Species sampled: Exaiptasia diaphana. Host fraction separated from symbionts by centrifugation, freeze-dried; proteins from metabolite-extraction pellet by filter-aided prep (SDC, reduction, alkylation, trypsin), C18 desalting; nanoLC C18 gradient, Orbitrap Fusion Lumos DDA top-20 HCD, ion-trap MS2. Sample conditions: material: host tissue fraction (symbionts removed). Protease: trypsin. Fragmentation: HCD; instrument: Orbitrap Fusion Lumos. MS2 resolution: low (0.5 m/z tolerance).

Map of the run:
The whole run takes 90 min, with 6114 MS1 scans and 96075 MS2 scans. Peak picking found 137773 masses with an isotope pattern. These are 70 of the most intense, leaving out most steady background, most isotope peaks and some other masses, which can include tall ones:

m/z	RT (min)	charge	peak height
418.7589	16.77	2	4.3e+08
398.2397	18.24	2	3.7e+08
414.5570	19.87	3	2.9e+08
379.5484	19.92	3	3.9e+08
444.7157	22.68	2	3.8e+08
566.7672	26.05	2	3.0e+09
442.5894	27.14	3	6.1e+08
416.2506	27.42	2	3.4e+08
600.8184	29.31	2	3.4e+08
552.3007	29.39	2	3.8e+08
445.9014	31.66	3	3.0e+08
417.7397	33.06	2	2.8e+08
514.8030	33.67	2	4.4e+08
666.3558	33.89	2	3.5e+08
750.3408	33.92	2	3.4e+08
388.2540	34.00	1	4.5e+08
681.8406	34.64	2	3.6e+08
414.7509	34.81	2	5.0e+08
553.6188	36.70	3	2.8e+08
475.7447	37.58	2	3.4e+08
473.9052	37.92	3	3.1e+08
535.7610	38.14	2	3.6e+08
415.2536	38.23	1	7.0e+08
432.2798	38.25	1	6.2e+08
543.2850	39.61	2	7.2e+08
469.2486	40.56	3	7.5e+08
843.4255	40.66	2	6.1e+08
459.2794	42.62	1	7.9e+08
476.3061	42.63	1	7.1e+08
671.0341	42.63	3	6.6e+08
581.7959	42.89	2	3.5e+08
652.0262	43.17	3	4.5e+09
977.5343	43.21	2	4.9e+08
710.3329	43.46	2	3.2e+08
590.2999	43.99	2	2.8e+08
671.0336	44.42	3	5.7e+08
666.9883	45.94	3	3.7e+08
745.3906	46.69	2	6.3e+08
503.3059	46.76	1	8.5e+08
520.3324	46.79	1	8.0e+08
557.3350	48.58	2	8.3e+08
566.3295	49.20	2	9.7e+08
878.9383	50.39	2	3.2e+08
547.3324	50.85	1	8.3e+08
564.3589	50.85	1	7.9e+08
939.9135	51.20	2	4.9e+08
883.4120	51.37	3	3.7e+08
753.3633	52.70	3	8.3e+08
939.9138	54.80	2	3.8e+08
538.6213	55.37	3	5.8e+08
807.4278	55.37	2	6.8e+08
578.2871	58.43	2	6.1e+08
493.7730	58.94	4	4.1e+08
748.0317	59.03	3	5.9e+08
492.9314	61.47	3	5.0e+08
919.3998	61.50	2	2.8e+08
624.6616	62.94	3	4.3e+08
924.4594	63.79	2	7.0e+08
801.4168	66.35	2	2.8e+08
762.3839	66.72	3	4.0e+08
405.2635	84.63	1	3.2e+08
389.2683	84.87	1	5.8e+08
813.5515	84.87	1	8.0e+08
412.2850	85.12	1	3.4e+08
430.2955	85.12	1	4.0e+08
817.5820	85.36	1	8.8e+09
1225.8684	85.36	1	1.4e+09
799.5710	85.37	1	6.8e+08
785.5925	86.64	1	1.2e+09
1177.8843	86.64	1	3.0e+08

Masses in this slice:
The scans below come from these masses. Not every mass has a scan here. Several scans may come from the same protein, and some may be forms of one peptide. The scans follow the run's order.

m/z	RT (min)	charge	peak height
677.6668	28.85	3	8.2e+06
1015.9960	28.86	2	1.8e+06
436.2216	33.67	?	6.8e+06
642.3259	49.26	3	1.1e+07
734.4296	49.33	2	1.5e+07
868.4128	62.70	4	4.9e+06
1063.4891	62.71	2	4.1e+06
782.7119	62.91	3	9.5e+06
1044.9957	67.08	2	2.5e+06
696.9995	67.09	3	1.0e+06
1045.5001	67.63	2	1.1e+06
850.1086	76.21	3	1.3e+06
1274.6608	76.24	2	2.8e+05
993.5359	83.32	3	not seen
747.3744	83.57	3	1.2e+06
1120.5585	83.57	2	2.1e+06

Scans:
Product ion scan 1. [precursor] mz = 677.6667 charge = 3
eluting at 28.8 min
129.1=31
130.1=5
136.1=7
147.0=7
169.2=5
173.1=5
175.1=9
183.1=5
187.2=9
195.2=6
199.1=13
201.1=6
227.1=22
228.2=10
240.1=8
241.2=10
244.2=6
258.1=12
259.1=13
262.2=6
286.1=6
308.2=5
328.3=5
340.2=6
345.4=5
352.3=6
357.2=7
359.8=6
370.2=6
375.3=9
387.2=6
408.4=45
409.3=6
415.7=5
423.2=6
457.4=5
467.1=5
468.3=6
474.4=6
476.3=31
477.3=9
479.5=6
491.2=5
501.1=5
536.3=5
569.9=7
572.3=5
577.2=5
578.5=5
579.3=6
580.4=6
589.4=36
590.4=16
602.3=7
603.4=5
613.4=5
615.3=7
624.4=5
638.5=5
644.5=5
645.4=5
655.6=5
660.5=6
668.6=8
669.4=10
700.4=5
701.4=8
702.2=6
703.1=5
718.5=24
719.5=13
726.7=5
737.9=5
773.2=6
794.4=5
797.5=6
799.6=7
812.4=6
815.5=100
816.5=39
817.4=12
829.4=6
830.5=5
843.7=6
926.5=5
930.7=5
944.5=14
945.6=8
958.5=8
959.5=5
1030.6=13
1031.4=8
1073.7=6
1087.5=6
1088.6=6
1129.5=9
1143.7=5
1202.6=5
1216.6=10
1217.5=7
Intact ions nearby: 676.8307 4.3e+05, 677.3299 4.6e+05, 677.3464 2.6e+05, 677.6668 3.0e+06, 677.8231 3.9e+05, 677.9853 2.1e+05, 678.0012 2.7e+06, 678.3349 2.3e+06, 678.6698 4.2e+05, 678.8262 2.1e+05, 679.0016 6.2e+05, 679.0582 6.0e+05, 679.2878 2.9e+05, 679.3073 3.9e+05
Top hit: VKESQEQEEEPEITLSR
ID confidence: 99%
Alternatives: nothing close
Source protein: Gelsolin-like domain-containing protein (A0A913XRM5)
Assigned peaks:
* 815.5 = y7
* 408.4 = y7(2+)
* 816.5 = y7 iso1
* 589.4 = y5
* 476.3 = y4
* 718.5 = y6
* 590.4 = y5 iso1
* 944.5 = y8
* 719.5 = y6 iso1
* 1216.6 = b10
* 175.1 = y1
* 375.3 = y3
* 477.3 = y4 iso1
* 958.5 = b8
* 945.6 = y8 iso1
* 1217.5 = b10 iso1
* 1087.5 = b9
* 812.4 = b7-NH3
* 1073.7 = y9
* 262.2 = y2
* 797.5 = y7-H2O
* 244.2 = y2-H2O
* 959.5 = b8 iso1
* 700.4 = y6-H2O
* 794.4 = y13(2+)
* 1202.6 = y10

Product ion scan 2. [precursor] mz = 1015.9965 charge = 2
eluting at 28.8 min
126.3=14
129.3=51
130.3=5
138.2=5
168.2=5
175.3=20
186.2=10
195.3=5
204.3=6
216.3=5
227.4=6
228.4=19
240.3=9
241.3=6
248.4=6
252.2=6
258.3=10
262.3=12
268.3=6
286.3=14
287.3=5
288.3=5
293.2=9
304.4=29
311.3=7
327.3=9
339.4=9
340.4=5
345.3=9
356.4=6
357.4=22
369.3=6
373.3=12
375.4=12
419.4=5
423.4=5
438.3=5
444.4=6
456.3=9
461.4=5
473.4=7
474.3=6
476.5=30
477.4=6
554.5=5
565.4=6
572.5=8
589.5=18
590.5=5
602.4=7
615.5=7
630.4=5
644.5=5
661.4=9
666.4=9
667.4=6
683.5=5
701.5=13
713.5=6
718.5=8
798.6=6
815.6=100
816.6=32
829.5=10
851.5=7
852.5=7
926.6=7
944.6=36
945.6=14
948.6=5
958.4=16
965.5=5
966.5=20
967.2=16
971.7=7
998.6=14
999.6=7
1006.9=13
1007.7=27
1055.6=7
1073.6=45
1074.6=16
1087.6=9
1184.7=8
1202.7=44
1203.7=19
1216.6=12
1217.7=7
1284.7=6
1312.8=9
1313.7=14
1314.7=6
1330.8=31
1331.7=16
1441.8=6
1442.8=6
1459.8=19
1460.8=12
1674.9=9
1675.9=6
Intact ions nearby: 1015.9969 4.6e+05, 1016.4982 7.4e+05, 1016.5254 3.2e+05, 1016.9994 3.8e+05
Same neutral mass as scan 1, at another charge and at about the same time. Shared peaks include scan 1's y3, y4, y5, y6, y7, y8, y9 and y10.
Top hit: VKESQEQEEEPEITLSR
ID confidence: 99%
Alternatives: nothing close
Source protein: Gelsolin-like domain-containing protein (A0A913XRM5)
Assigned peaks:
* 815.6 = y7
* 1073.6 = y9
* 1202.7 = y10
* 944.6 = y8
* 816.6 = y7 iso1
* 1330.8 = y11
* 476.5 = y4
* 357.4 = b3 or y3-H2O
* 175.3 = y1
* 966.5 = y16(2+)
* 1459.8 = y12
* 1203.7 = y10 iso1
* 228.4 = b2
* 589.5 = y5
* 1331.7 = y11 iso1
* 1074.6 = y9 iso1
* 945.6 = y8 iso1
* 1313.7 = b11
* 1006.9 = precursor-H2O(2+)
* 701.5 = b6
* 1460.8 = y12 iso1
* 1216.6 = b10
* 375.4 = y3
* 262.3 = y2
* 829.5 = b7
* 1674.9 = y14
* 339.4 = b3-H2O
* 1312.8 = y11-H2O
* 1087.6 = b9
* 1184.7 = y10-H2O
* 572.5 = b5 or y5-NH3
* 718.5 = y6
* 926.6 = y8-H2O
* 1217.7 = b10 iso1
* 1055.6 = y9-H2O
* 798.6 = y7-NH3
* 477.4 = y4 iso1
* 1441.8 = y12-H2O
* 1675.9 = y14 iso1
* 1314.7 = b11 iso1
* 444.4 = b4
* 590.5 = y5 iso1
* 554.5 = b5-H2O
* 683.5 = b6-H2O

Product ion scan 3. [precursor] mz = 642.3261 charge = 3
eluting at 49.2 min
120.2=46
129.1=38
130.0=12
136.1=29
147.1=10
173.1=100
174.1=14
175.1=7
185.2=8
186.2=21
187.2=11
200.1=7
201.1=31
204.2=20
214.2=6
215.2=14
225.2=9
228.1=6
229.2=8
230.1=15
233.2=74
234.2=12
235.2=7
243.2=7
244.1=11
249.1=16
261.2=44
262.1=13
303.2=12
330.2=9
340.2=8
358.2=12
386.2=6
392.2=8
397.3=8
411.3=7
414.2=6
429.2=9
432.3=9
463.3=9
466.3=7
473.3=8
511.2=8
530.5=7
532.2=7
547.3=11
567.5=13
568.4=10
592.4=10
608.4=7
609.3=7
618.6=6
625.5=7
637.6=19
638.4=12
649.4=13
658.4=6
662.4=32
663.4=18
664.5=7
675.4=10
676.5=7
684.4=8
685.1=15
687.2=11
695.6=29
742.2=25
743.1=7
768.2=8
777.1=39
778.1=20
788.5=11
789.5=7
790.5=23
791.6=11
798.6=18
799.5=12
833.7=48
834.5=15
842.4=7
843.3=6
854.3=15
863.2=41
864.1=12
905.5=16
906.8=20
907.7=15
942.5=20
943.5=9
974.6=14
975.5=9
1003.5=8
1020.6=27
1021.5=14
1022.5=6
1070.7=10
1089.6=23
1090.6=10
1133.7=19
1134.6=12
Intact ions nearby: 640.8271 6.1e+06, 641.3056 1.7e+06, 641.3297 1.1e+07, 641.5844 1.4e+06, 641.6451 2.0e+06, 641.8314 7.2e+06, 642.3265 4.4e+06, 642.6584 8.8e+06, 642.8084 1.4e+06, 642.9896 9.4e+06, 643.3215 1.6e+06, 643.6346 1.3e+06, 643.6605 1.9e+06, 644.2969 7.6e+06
Top hit: TVELDAYLDDKPVQYR
ID confidence: 99%
Alternatives: nothing close
Source protein: Gelsolin-like domain-containing protein (A0A913XRM5)
Assigned peaks:
* 173.1 = a2
* 863.2 = y14(2+)
* 662.4 = y5
* 201.1 = b2
* 136.1 = imm Y
* 1020.6 = y8 or b9
* 742.2 = y12(2+)
* 790.5 = y6
* 1133.7 = y9
* 798.6 = y13(2+)
* 663.4 = y5 iso1
* 905.5 = y7 or b8
* 567.5 = y9(2+)
* 1134.6 = y9 iso1
* 791.6 = y6 iso1
* 547.3 = y4-H2O
* 330.2 = b3
* 684.4 = y11(2+)
* 1003.5 = y8-NH3
* 466.3 = y3

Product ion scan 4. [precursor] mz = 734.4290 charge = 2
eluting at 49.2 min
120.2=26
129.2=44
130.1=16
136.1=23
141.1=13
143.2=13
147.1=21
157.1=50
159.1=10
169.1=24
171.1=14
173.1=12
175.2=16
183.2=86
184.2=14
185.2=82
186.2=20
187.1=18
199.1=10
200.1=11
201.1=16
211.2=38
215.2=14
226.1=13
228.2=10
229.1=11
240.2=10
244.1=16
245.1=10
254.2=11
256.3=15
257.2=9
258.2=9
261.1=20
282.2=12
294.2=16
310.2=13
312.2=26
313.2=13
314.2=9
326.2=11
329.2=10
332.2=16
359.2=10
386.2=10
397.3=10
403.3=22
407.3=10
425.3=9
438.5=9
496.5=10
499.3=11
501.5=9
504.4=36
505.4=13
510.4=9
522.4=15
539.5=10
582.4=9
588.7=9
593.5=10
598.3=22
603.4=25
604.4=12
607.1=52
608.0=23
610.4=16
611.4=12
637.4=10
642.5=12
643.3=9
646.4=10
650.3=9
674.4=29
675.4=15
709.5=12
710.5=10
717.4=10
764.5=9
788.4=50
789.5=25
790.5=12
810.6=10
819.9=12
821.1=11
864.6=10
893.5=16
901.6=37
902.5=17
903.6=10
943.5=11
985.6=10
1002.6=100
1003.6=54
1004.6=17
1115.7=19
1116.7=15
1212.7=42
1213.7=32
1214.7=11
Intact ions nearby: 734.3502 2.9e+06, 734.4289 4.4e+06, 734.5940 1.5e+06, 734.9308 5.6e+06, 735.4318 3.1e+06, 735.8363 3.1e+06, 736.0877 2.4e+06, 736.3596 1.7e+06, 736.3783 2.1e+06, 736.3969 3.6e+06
Top hit: ALAPITLNAVTAANK
ID confidence: 99%
Alternatives: nothing close
Source protein: Electron transfer flavoprotein subunit alpha (A0A913Y7G2)
Assigned peaks:
* 1002.6 = y10
* 185.2 = b2
* 1003.6 = y10 iso1
* 607.1 = y12(2+)
* 157.1 = a2
* 788.4 = y8
* 129.2 = y1-H2O
* 1212.7 = y12
* 901.6 = y9
* 504.4 = y5
* 1213.7 = y12 iso1
* 674.4 = y7
* 603.4 = y6
* 789.5 = y8 iso1
* 403.3 = y4
* 147.1 = y1
* 261.1 = y2
* 1115.7 = y11
* 902.5 = y9 iso1
* 332.2 = y3
* 256.3 = b3
* 675.4 = y7 iso1
* 1116.7 = y11 iso1
* 505.4 = y5 iso1
* 642.5 = y13(2+)
* 604.4 = y6 iso1
* 228.2 = a3
* 985.6 = y10-NH3

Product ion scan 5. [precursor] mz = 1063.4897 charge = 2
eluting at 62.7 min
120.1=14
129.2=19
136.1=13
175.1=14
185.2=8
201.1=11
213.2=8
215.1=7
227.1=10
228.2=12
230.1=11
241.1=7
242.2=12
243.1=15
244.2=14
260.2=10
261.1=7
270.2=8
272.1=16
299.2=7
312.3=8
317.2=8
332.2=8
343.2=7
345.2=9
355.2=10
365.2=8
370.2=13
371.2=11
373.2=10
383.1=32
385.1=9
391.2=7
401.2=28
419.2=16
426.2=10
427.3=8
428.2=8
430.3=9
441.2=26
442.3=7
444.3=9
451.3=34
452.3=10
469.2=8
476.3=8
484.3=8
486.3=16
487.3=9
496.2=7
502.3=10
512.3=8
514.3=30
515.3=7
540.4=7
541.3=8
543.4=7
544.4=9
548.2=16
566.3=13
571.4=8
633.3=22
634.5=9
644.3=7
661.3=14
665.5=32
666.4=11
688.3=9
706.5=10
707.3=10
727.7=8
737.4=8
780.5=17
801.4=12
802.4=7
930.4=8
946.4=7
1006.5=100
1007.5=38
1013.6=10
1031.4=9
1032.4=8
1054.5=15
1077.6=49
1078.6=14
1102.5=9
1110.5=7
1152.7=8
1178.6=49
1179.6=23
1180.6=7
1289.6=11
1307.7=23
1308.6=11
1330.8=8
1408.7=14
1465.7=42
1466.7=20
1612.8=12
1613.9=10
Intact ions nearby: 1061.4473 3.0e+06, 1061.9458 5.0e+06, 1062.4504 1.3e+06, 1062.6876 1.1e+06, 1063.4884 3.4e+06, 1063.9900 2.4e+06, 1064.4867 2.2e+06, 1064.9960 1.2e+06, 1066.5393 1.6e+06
Top hit: C[Pyro-carbamidomethyl]KELFGTETAPEDVDLYR
ID confidence: 70%
Alternatives: nothing close
Source protein: Gelsolin-like domain-containing protein (A0A913XRM5), if the peptide is right
Assigned peaks:
* 1006.5 = y8
* 1077.6 = y9
* 1178.6 = y10
* 1465.7 = y13
* 1007.5 = y8 iso1
* 451.3 = y3
* 383.1 = b3-H2O
* 665.5 = y5
* 514.3 = b4
* 401.2 = b3
* 1179.6 = y10 iso1
* 1307.7 = y11
* 633.3 = a5
* 1466.7 = y13 iso1
* 780.5 = y6
* 486.3 = a4
* 272.1 = b2
* 1054.5 = precursor-H2O(2+)
* 661.3 = b5
* 1078.6 = y9 iso1
* 175.1 = y1
* 1408.7 = y12
* 120.1 = imm F
* 136.1 = imm Y
* 566.3 = y4
* 1612.8 = y14
* 801.4 = b7-H2O
* 1308.6 = y11 iso1
* 666.4 = y5 iso1
* 1289.6 = y11-H2O
* 1613.9 = y14 iso1
* 452.3 = y3 iso1
* 373.2 = a3
* 1102.5 = b10-H2O
* 1031.4 = b9-H2O
* 930.4 = b8-H2O
* 496.2 = b4-H2O
* 644.3 = b5-NH3
* 515.3 = b4 iso1

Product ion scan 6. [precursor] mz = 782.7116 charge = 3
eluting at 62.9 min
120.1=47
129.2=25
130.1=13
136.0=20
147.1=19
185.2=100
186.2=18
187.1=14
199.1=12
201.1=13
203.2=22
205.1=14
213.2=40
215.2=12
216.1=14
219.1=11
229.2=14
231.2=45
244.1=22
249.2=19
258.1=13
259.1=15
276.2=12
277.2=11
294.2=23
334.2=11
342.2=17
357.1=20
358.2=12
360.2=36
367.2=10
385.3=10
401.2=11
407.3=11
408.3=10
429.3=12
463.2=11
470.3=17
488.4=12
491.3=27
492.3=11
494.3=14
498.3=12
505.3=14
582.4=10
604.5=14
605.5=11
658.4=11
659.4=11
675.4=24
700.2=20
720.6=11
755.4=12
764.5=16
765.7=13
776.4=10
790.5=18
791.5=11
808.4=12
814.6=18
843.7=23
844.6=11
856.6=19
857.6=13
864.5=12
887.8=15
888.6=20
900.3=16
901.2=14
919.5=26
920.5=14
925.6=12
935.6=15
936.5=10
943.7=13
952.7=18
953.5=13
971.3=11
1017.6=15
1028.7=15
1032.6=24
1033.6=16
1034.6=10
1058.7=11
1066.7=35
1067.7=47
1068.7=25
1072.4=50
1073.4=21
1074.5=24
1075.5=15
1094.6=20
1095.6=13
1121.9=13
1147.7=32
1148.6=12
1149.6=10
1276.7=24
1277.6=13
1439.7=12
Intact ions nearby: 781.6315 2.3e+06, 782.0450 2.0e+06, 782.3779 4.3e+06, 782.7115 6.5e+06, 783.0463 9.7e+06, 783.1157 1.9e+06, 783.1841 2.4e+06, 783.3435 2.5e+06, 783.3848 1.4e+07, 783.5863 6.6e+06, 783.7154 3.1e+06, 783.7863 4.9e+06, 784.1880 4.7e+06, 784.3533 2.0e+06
Top hit: VITEEFTSYEDIEDALSKEK
ID confidence: 99%
Alternatives: nothing close
Source protein: Gelsolin-like domain-containing protein (A0A913XRM5)
Assigned peaks:
* 185.2 = a2
* 1067.7 = y18(2+)
* 120.1 = imm F
* 213.2 = b2
* 360.2 = b6(2+)
* 1147.7 = y10
* 491.3 = y4
* 919.5 = y8
* 129.2 = y1-H2O
* 1032.6 = y9
* 1276.7 = y11
* 675.4 = y6
* 136.0 = imm Y
* 147.1 = y1
* 814.6 = y14(2+)
* 790.5 = y7
* 952.7 = y16(2+)
* 1033.6 = y9 iso1
* 259.1 = y2-NH3
* 920.5 = y8 iso1
* 604.5 = y5
* 1277.6 = y11 iso1
* 1439.7 = y12
* 1148.6 = y10 iso1
* 276.2 = y2
* 791.5 = y7 iso1
* 720.6 = y12(2+)
* 492.3 = y4 iso1

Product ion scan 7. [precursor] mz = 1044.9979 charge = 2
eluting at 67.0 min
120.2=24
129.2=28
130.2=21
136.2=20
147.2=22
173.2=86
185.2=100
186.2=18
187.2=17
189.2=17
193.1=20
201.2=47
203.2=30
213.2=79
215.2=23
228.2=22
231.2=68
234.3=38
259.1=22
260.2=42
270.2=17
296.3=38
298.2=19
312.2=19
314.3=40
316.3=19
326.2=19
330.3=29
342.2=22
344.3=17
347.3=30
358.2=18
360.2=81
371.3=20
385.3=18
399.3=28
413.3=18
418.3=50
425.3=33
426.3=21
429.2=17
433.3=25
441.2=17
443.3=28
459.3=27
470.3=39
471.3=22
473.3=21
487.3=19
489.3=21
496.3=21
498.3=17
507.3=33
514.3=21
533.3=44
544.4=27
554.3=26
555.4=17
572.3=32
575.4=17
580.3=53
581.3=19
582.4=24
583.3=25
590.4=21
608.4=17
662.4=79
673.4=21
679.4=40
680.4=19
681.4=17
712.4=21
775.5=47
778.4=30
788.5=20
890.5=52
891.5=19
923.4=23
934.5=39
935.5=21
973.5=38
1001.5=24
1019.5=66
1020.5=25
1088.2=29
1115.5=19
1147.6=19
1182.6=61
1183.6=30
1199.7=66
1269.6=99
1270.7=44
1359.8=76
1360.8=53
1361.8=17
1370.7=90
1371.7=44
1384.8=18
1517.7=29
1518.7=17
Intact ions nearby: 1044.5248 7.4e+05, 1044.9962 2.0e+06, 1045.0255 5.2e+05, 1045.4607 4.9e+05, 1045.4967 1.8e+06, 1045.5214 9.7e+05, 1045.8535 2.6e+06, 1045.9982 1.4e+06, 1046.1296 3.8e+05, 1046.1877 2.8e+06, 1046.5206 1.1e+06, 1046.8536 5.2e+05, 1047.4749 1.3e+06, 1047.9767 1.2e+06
Compared with scan 6, the neutral mass is about 257.13 Da lighter. The peaks in common include scan 6's b2 and y1. Shifted by that mass: that scan's y4 to 234.3 (y2 here), y5 to 347.3 (y3 here), y6 to 418.3 (y4 here), y7 to 533.3 (y5 here), y8 to 662.4 (y6 here).
Top hit: VITEEFTSYEDIEDALSK
ID confidence: 99%
Alternatives: nothing close
Source protein: Gelsolin-like domain-containing protein (A0A913XRM5)
Assigned peaks:
* 185.2 = a2
* 1269.6 = y11
* 1370.7 = y12
* 662.4 = y6
* 213.2 = b2
* 1019.5 = y9
* 1199.7 = b10
* 1182.6 = y10
* 890.5 = y8
* 418.3 = y4
* 775.5 = y7
* 533.3 = y5
* 1371.7 = y12 iso1
* 1270.7 = y11 iso1
* 314.3 = b3
* 234.3 = y2
* 296.3 = b3-H2O
* 425.3 = b4-H2O
* 572.3 = b5
* 1183.6 = y10 iso1
* 347.3 = y3
* 330.3 = y3-NH3
* 1517.7 = y13
* 443.3 = b4
* 129.2 = y1-H2O
* 544.4 = a5
* 554.3 = b5-H2O
* 1020.5 = y9 iso1
* 120.2 = imm F
* 1001.5 = y9-H2O
* 147.2 = y1
* 136.2 = imm Y
* 891.5 = y8 iso1
* 1518.7 = y13 iso1

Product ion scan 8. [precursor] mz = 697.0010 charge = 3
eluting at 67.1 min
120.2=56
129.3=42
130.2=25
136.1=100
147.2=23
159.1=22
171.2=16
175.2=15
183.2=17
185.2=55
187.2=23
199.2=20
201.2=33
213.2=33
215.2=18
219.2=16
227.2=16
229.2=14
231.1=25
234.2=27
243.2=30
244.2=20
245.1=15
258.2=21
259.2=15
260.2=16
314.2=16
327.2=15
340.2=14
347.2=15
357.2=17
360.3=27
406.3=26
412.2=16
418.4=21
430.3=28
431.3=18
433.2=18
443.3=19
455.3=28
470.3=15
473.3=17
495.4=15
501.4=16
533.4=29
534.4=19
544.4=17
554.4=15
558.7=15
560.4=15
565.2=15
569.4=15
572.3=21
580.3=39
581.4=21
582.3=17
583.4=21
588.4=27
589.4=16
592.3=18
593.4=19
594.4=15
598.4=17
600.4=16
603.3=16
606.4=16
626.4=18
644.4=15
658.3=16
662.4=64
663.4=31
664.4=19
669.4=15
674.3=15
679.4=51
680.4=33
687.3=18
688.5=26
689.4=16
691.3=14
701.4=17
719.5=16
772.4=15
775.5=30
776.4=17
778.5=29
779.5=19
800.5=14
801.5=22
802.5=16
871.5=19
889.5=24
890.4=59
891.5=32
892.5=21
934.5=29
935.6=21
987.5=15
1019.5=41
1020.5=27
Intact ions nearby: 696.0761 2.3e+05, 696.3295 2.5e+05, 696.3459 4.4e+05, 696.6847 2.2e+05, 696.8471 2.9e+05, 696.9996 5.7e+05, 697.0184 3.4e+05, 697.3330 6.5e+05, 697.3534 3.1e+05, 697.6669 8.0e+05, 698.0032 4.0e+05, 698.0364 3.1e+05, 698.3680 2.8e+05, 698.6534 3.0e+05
The same neutral mass as scan 7, in a different charge state and at about the same time. The peaks in common include that scan's y2, y3, y4, y5, y6, y7, y8 and y9.
Top hit: VITEEFTSYEDIEDALSK
ID confidence: 99%
Alternatives: nothing close
Source protein: Gelsolin-like domain-containing protein (A0A913XRM5)
Assigned peaks:
* 136.1 = imm Y
* 662.4 = y6
* 890.4 = y8
* 120.2 = imm F
* 185.2 = a2
* 129.3 = y1-H2O
* 1019.5 = y9
* 213.2 = b2
* 891.5 = y8 iso1
* 663.4 = y6 iso1
* 775.5 = y7
* 533.4 = y5
* 1020.5 = y9 iso1
* 234.2 = y2
* 889.5 = b8-H2O
* 147.2 = y1
* 572.3 = b5
* 418.4 = y4
* 443.3 = b4
* 701.4 = b6-H2O
* 776.4 = y7 iso1
* 600.4 = b10(2+)
* 314.2 = b3
* 719.5 = b6
* 347.2 = y3
* 644.4 = y6-H2O
* 554.4 = b5-H2O

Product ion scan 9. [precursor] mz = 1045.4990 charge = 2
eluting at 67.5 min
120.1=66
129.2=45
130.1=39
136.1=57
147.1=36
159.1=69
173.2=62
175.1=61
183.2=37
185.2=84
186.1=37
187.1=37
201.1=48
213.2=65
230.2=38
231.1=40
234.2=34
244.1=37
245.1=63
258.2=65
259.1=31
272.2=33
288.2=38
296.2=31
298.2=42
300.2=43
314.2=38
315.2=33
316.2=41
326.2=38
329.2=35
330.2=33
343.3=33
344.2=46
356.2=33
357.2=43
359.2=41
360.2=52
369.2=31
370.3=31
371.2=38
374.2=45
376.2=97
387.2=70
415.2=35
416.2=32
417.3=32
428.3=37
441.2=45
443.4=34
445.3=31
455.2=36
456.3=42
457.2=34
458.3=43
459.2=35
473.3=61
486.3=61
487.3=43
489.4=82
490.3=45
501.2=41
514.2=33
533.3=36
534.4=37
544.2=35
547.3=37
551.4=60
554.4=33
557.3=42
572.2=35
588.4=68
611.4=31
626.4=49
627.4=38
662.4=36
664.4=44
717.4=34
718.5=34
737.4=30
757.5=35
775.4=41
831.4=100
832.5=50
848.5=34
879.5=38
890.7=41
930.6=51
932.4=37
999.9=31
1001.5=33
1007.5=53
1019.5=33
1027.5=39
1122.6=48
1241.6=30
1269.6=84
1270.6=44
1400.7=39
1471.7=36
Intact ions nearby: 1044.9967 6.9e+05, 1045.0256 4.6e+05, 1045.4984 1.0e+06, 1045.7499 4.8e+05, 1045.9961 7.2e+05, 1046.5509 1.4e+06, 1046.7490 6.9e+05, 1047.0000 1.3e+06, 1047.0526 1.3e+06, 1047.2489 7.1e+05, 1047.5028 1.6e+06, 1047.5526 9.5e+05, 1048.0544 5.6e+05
Top hit: VITEEFTSYEDIEDALSK via the M+1 peak
ID confidence: 99%
Alternatives: nothing close
Source protein: Gelsolin-like domain-containing protein (A0A913XRM5)
Assigned peaks:
* 1269.6 = y11
* 185.2 = a2
* 120.1 = imm F
* 213.2 = b2
* 136.1 = imm Y
* 1270.6 = y11 iso1
* 775.4 = y7
* 314.2 = b3
* 533.3 = y5
* 662.4 = y6
* 147.1 = y1
* 572.2 = b5
* 443.4 = b4
* 234.2 = y2
* 1019.5 = y9
* 296.2 = b3-H2O

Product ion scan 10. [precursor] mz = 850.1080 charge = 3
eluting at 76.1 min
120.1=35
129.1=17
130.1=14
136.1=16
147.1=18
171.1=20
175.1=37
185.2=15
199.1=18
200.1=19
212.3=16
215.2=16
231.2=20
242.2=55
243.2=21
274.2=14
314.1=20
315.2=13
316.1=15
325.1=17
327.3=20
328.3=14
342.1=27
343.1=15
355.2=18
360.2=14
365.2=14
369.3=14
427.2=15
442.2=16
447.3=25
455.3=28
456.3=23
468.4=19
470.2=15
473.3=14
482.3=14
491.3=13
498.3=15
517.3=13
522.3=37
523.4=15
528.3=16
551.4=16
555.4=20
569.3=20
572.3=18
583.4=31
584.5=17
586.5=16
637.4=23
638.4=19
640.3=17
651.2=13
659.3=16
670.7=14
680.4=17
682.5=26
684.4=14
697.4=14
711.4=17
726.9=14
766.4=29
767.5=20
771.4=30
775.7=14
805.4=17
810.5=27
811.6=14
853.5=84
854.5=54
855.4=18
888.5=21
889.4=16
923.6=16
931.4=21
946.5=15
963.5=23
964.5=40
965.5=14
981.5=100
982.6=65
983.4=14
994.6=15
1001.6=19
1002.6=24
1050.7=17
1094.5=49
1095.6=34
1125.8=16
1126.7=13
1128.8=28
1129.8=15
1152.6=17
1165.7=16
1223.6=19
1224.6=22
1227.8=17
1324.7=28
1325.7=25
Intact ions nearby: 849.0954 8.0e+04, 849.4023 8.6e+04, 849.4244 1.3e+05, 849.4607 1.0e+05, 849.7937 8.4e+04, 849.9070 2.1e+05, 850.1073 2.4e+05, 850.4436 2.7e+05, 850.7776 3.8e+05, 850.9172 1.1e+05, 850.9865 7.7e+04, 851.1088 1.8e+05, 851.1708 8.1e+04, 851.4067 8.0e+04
Top hit: VAALLDVGALSDVTEIQSEDTFVR
ID confidence: 99%
Alternatives: nothing close
Source protein: Electron transfer flavoprotein subunit alpha (A0A913Y7G2)
Assigned peaks:
* 981.5 = y8
* 853.5 = y7
* 982.6 = y8 iso1
* 242.2 = b3
* 854.5 = y7 iso1
* 1094.5 = y9
* 175.1 = y1
* 522.3 = y4
* 120.1 = imm F
* 1095.6 = y9 iso1
* 583.4 = b6
* 766.4 = y6
* 1324.7 = y11
* 810.5 = b9
* 682.5 = b7
* 637.4 = y5
* 1224.6 = b13
* 171.1 = b2
* 555.4 = a6
* 327.3 = a4
* 468.4 = b5
* 1223.6 = y10
* 355.2 = b4
* 923.6 = b10
* 523.4 = y4 iso1
* 811.6 = b9 iso1
* 274.2 = y2

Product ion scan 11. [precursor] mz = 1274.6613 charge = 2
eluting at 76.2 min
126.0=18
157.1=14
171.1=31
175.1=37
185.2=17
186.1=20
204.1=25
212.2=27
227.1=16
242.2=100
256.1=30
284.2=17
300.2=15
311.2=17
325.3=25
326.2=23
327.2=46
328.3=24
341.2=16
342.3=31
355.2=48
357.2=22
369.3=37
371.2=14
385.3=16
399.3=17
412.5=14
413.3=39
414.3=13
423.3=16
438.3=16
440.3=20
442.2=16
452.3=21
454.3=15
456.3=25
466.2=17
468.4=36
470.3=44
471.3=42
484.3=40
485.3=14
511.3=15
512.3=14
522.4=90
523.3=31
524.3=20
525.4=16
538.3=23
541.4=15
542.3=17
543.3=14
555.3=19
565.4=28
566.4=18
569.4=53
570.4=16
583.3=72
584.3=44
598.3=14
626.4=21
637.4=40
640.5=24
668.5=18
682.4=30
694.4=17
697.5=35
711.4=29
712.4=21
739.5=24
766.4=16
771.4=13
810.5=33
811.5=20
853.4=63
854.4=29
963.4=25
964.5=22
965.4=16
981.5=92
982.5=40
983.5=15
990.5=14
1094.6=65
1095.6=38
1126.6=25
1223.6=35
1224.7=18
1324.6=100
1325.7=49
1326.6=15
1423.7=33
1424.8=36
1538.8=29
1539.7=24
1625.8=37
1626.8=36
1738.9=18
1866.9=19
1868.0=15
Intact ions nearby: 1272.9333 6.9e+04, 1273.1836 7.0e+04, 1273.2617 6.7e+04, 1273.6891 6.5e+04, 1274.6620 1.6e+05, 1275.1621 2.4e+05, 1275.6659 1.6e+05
Same neutral mass as scan 10, in a different charge state and at about the same time. Shared peaks include scan 10's y4, y5, y6, y7, y8, y9, y10 and y11.
Top hit: VAALLDVGALSDVTEIQSEDTFVR
ID confidence: 99%
Alternatives: nothing close
Source protein: Electron transfer flavoprotein subunit alpha (A0A913Y7G2)
Assigned peaks:
* 1324.6 = y11
* 242.2 = b3
* 981.5 = y8
* 522.4 = y4
* 583.3 = b6
* 1094.6 = y9
* 853.4 = y7
* 355.2 = b4
* 327.2 = a4
* 982.5 = y8 iso1
* 637.4 = y5
* 1095.6 = y9 iso1
* 1625.8 = y14
* 175.1 = y1
* 468.4 = b5
* 1626.8 = y14 iso1
* 1424.8 = y12 iso1
* 1223.6 = y10
* 1423.7 = y12
* 810.5 = b9
* 171.1 = b2
* 523.3 = y4 iso1
* 682.4 = b7
* 256.1 = y2-H2O
* 1538.8 = y13
* 854.4 = y7 iso1
* 711.4 = a8
* 565.4 = b6-H2O
* 963.4 = y8-H2O
* 739.5 = b8
* 1539.7 = y13 iso1
* 811.5 = b9 iso1
* 440.3 = a5
* 555.3 = a6
* 1866.9 = y17
* 1738.9 = y15
* 766.4 = y6
* 1868.0 = y17 iso1
* 157.1 = y1-H2O

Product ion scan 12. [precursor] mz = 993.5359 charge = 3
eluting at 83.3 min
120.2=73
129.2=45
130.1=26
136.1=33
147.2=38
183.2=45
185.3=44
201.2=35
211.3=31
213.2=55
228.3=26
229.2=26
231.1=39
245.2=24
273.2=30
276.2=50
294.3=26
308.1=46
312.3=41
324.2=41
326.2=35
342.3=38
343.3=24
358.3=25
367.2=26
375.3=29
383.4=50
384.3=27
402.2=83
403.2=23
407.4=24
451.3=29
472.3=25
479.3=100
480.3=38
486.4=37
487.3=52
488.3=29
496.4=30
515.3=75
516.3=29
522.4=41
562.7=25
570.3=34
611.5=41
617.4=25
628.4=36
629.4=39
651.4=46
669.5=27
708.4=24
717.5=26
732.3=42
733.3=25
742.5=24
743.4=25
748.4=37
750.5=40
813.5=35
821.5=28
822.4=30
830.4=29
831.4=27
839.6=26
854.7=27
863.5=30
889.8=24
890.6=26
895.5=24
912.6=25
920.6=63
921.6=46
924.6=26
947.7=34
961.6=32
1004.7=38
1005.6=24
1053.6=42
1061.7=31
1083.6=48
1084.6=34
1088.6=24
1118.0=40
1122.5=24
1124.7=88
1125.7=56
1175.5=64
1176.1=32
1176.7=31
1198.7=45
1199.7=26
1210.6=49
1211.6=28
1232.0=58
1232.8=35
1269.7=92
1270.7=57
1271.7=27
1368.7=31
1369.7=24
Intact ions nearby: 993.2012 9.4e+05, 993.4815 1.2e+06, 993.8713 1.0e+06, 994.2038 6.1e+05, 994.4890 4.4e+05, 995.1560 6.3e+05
Top hit: VIVAINKDAEAPIFQVADYGLVEDLFK via the M+1 peak
ID confidence: 99%
Alternatives: nothing close
Source protein: Electron transfer flavoprotein subunit alpha (A0A913Y7G2)
Assigned peaks:
* 1269.7 = y11
* 1124.7 = b11
* 120.2 = imm F
* 920.6 = y8
* 1270.7 = y11 iso1
* 1125.7 = b11 iso1
* 213.2 = b2
* 383.4 = b4
* 276.2 = y2-H2O
* 1083.6 = y9
* 651.4 = y5
* 921.6 = y8 iso1
* 1198.7 = y10
* 129.2 = y1-H2O
* 185.3 = a2
* 1053.6 = b10
* 611.5 = b12(2+)
* 522.4 = y4
* 312.3 = b3
* 750.5 = y6
* 147.2 = y1
* 1084.6 = y9 iso1
* 136.1 = imm Y
* 1368.7 = y12
* 496.4 = b5
* 822.4 = y14(2+)
* 863.5 = y7
* 1199.7 = y10 iso1
* 924.6 = b9
* 890.6 = b17(2+)
* 294.3 = y2 or b3-H2O
* 1369.7 = y12 iso1
* 407.4 = y3
* 889.8 = y24(3+)

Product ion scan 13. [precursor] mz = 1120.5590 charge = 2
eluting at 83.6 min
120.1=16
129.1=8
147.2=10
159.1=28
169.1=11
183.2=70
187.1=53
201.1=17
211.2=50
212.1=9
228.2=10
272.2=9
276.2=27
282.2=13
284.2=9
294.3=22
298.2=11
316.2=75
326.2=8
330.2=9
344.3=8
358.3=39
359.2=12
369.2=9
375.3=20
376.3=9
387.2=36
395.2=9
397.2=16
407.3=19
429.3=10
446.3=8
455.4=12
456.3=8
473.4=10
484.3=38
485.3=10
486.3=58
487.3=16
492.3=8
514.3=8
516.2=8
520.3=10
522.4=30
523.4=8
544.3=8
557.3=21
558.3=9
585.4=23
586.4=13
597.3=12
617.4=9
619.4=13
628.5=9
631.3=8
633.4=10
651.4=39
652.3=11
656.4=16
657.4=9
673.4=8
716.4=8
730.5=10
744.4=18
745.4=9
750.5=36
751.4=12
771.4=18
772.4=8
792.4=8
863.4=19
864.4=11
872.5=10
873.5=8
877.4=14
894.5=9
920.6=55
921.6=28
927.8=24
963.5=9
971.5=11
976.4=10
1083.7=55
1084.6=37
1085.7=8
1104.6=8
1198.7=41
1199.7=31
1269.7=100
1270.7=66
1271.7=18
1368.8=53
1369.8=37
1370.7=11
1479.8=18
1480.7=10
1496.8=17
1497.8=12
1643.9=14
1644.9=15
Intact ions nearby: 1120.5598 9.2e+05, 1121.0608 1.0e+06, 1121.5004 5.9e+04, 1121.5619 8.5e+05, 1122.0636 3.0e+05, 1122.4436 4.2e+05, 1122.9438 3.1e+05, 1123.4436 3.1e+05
Top hit: DAEAPIFQVADYGLVEDLFK
ID confidence: 99%
Alternatives: nothing close
Source protein: Electron transfer flavoprotein subunit alpha (A0A913Y7G2)
Assigned peaks:
* 1269.7 = y11
* 316.2 = b3
* 1270.7 = y11 iso1
* 920.6 = y8
* 1083.7 = y9
* 1368.8 = y12
* 187.1 = b2
* 1198.7 = y10
* 651.4 = y5
* 484.3 = b5
* 1369.8 = y12 iso1
* 1084.6 = y9 iso1
* 750.5 = y6
* 387.2 = b4
* 1199.7 = y10 iso1
* 522.4 = y4
* 159.1 = a2
* 921.6 = y8 iso1
* 276.2 = y2-H2O
* 927.8 = y16(2+)
* 294.3 = y2
* 407.3 = y3
* 863.4 = y7
* 744.4 = b7
* 1479.8 = y13-NH3
* 1496.8 = y13
* 120.1 = imm F
* 1644.9 = y14 iso1
* 1643.9 = y14
* 597.3 = b6
* 751.4 = y6 iso1
* 1497.8 = y13 iso1
* 169.1 = b2-H2O
* 971.5 = b9
* 652.3 = y5 iso1
* 298.2 = b3-H2O
* 864.4 = y7 iso1
* 872.5 = b8
* 147.2 = y1
* 1480.7 = y13-NH3 iso1
* 633.4 = y5-H2O
* 485.3 = b5 iso1
* 369.2 = b4-H2O
* 745.4 = b7 iso1
* 523.4 = y4 iso1
* 129.1 = y1-H2O
* 716.4 = a7

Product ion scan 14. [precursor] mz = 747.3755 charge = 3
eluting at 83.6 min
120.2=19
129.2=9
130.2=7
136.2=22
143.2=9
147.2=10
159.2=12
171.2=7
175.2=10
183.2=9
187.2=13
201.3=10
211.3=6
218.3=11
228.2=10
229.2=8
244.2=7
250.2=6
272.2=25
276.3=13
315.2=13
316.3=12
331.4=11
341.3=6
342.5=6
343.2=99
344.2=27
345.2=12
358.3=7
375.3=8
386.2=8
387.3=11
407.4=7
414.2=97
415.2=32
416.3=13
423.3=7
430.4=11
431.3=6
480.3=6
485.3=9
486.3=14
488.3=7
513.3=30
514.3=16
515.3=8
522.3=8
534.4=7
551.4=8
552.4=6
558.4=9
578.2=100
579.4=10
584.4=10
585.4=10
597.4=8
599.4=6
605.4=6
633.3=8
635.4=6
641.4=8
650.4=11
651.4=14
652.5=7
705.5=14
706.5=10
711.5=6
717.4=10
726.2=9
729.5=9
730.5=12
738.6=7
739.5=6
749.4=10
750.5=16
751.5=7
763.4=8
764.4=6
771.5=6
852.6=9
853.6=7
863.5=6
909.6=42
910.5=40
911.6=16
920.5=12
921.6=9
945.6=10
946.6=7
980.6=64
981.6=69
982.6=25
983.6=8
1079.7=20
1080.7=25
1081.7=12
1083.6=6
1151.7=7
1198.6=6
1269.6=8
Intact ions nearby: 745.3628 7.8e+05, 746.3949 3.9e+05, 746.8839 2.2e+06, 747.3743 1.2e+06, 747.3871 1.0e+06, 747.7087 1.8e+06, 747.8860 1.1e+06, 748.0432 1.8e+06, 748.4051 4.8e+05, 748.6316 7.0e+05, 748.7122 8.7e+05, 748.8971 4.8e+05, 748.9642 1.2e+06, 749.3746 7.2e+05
The same neutral mass as scan 13, in a different charge state and at about the same time. The peaks in common include scan 13's y4, y5, y6, y7, y8, y9, y10 and y11.
Top hit: DAEAPIFQVADYGLVEDLFK
ID confidence: 90%
Alternatives: nothing close
Source protein: Electron transfer flavoprotein subunit alpha (A0A913Y7G2)
Assigned peaks:
* 136.2 = imm Y
* 120.2 = imm F
* 750.5 = y6
* 651.4 = y5
* 187.2 = b2
* 276.3 = y2-H2O
* 920.5 = y8
* 159.2 = a2
* 387.3 = b4
* 147.2 = y1
* 921.6 = y8 iso1
* 129.2 = y1-H2O
* 633.3 = y5-H2O
* 1269.6 = y11
* 522.3 = y4
* 597.4 = b6
* 751.5 = y6 iso1
* 652.5 = y5 iso1
* 407.4 = y3
* 1198.6 = y10
* 863.5 = y7
* 635.4 = y11(2+)
* 1083.6 = y9

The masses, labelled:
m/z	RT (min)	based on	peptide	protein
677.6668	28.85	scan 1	VKESQEQEEEPEITLSR	Gelsolin-like domain-containing protein (A0A913XRM5)
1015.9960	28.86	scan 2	VKESQEQEEEPEITLSR	Gelsolin-like domain-containing protein (A0A913XRM5)
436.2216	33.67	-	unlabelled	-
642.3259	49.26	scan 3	TVELDAYLDDKPVQYR	Gelsolin-like domain-containing protein (A0A913XRM5)
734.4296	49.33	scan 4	ALAPITLNAVTAANK	Electron transfer flavoprotein subunit alpha (A0A913Y7G2)
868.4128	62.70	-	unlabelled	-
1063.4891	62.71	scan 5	C[Pyro-carbamidomethyl]KELFGTETAPEDVDLYR (uncertain)	Gelsolin-like domain-containing protein (A0A913XRM5), if the peptide is right
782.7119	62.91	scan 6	VITEEFTSYEDIEDALSKEK	Gelsolin-like domain-containing protein (A0A913XRM5)
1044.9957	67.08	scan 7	VITEEFTSYEDIEDALSK	Gelsolin-like domain-containing protein (A0A913XRM5)
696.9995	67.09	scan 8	VITEEFTSYEDIEDALSK	Gelsolin-like domain-containing protein (A0A913XRM5)
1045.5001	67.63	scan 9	VITEEFTSYEDIEDALSK via the M+1 peak	Gelsolin-like domain-containing protein (A0A913XRM5)
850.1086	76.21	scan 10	VAALLDVGALSDVTEIQSEDTFVR	Electron transfer flavoprotein subunit alpha (A0A913Y7G2)
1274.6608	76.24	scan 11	VAALLDVGALSDVTEIQSEDTFVR	Electron transfer flavoprotein subunit alpha (A0A913Y7G2)
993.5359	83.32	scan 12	VIVAINKDAEAPIFQVADYGLVEDLFK via the M+1 peak	Electron transfer flavoprotein subunit alpha (A0A913Y7G2)
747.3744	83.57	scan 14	DAEAPIFQVADYGLVEDLFK	Electron transfer flavoprotein subunit alpha (A0A913Y7G2)
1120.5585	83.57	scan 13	DAEAPIFQVADYGLVEDLFK	Electron transfer flavoprotein subunit alpha (A0A913Y7G2)

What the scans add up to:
- Scans 1, 2, 3, 6, 7, 8 and 9: 4 peptides of Gelsolin-like domain-containing protein (A0A913XRM5). These scans cover residues 126-141, 255-274 and 295-311 of its 403 residues. Scan 5 may belong here too.
- Scans 4, 10, 11, 12, 13 and 14: 4 peptides of Electron transfer flavoprotein subunit alpha (A0A913Y7G2). These scans cover residues 38-52, 129-152 and 302-328 of its 337 residues.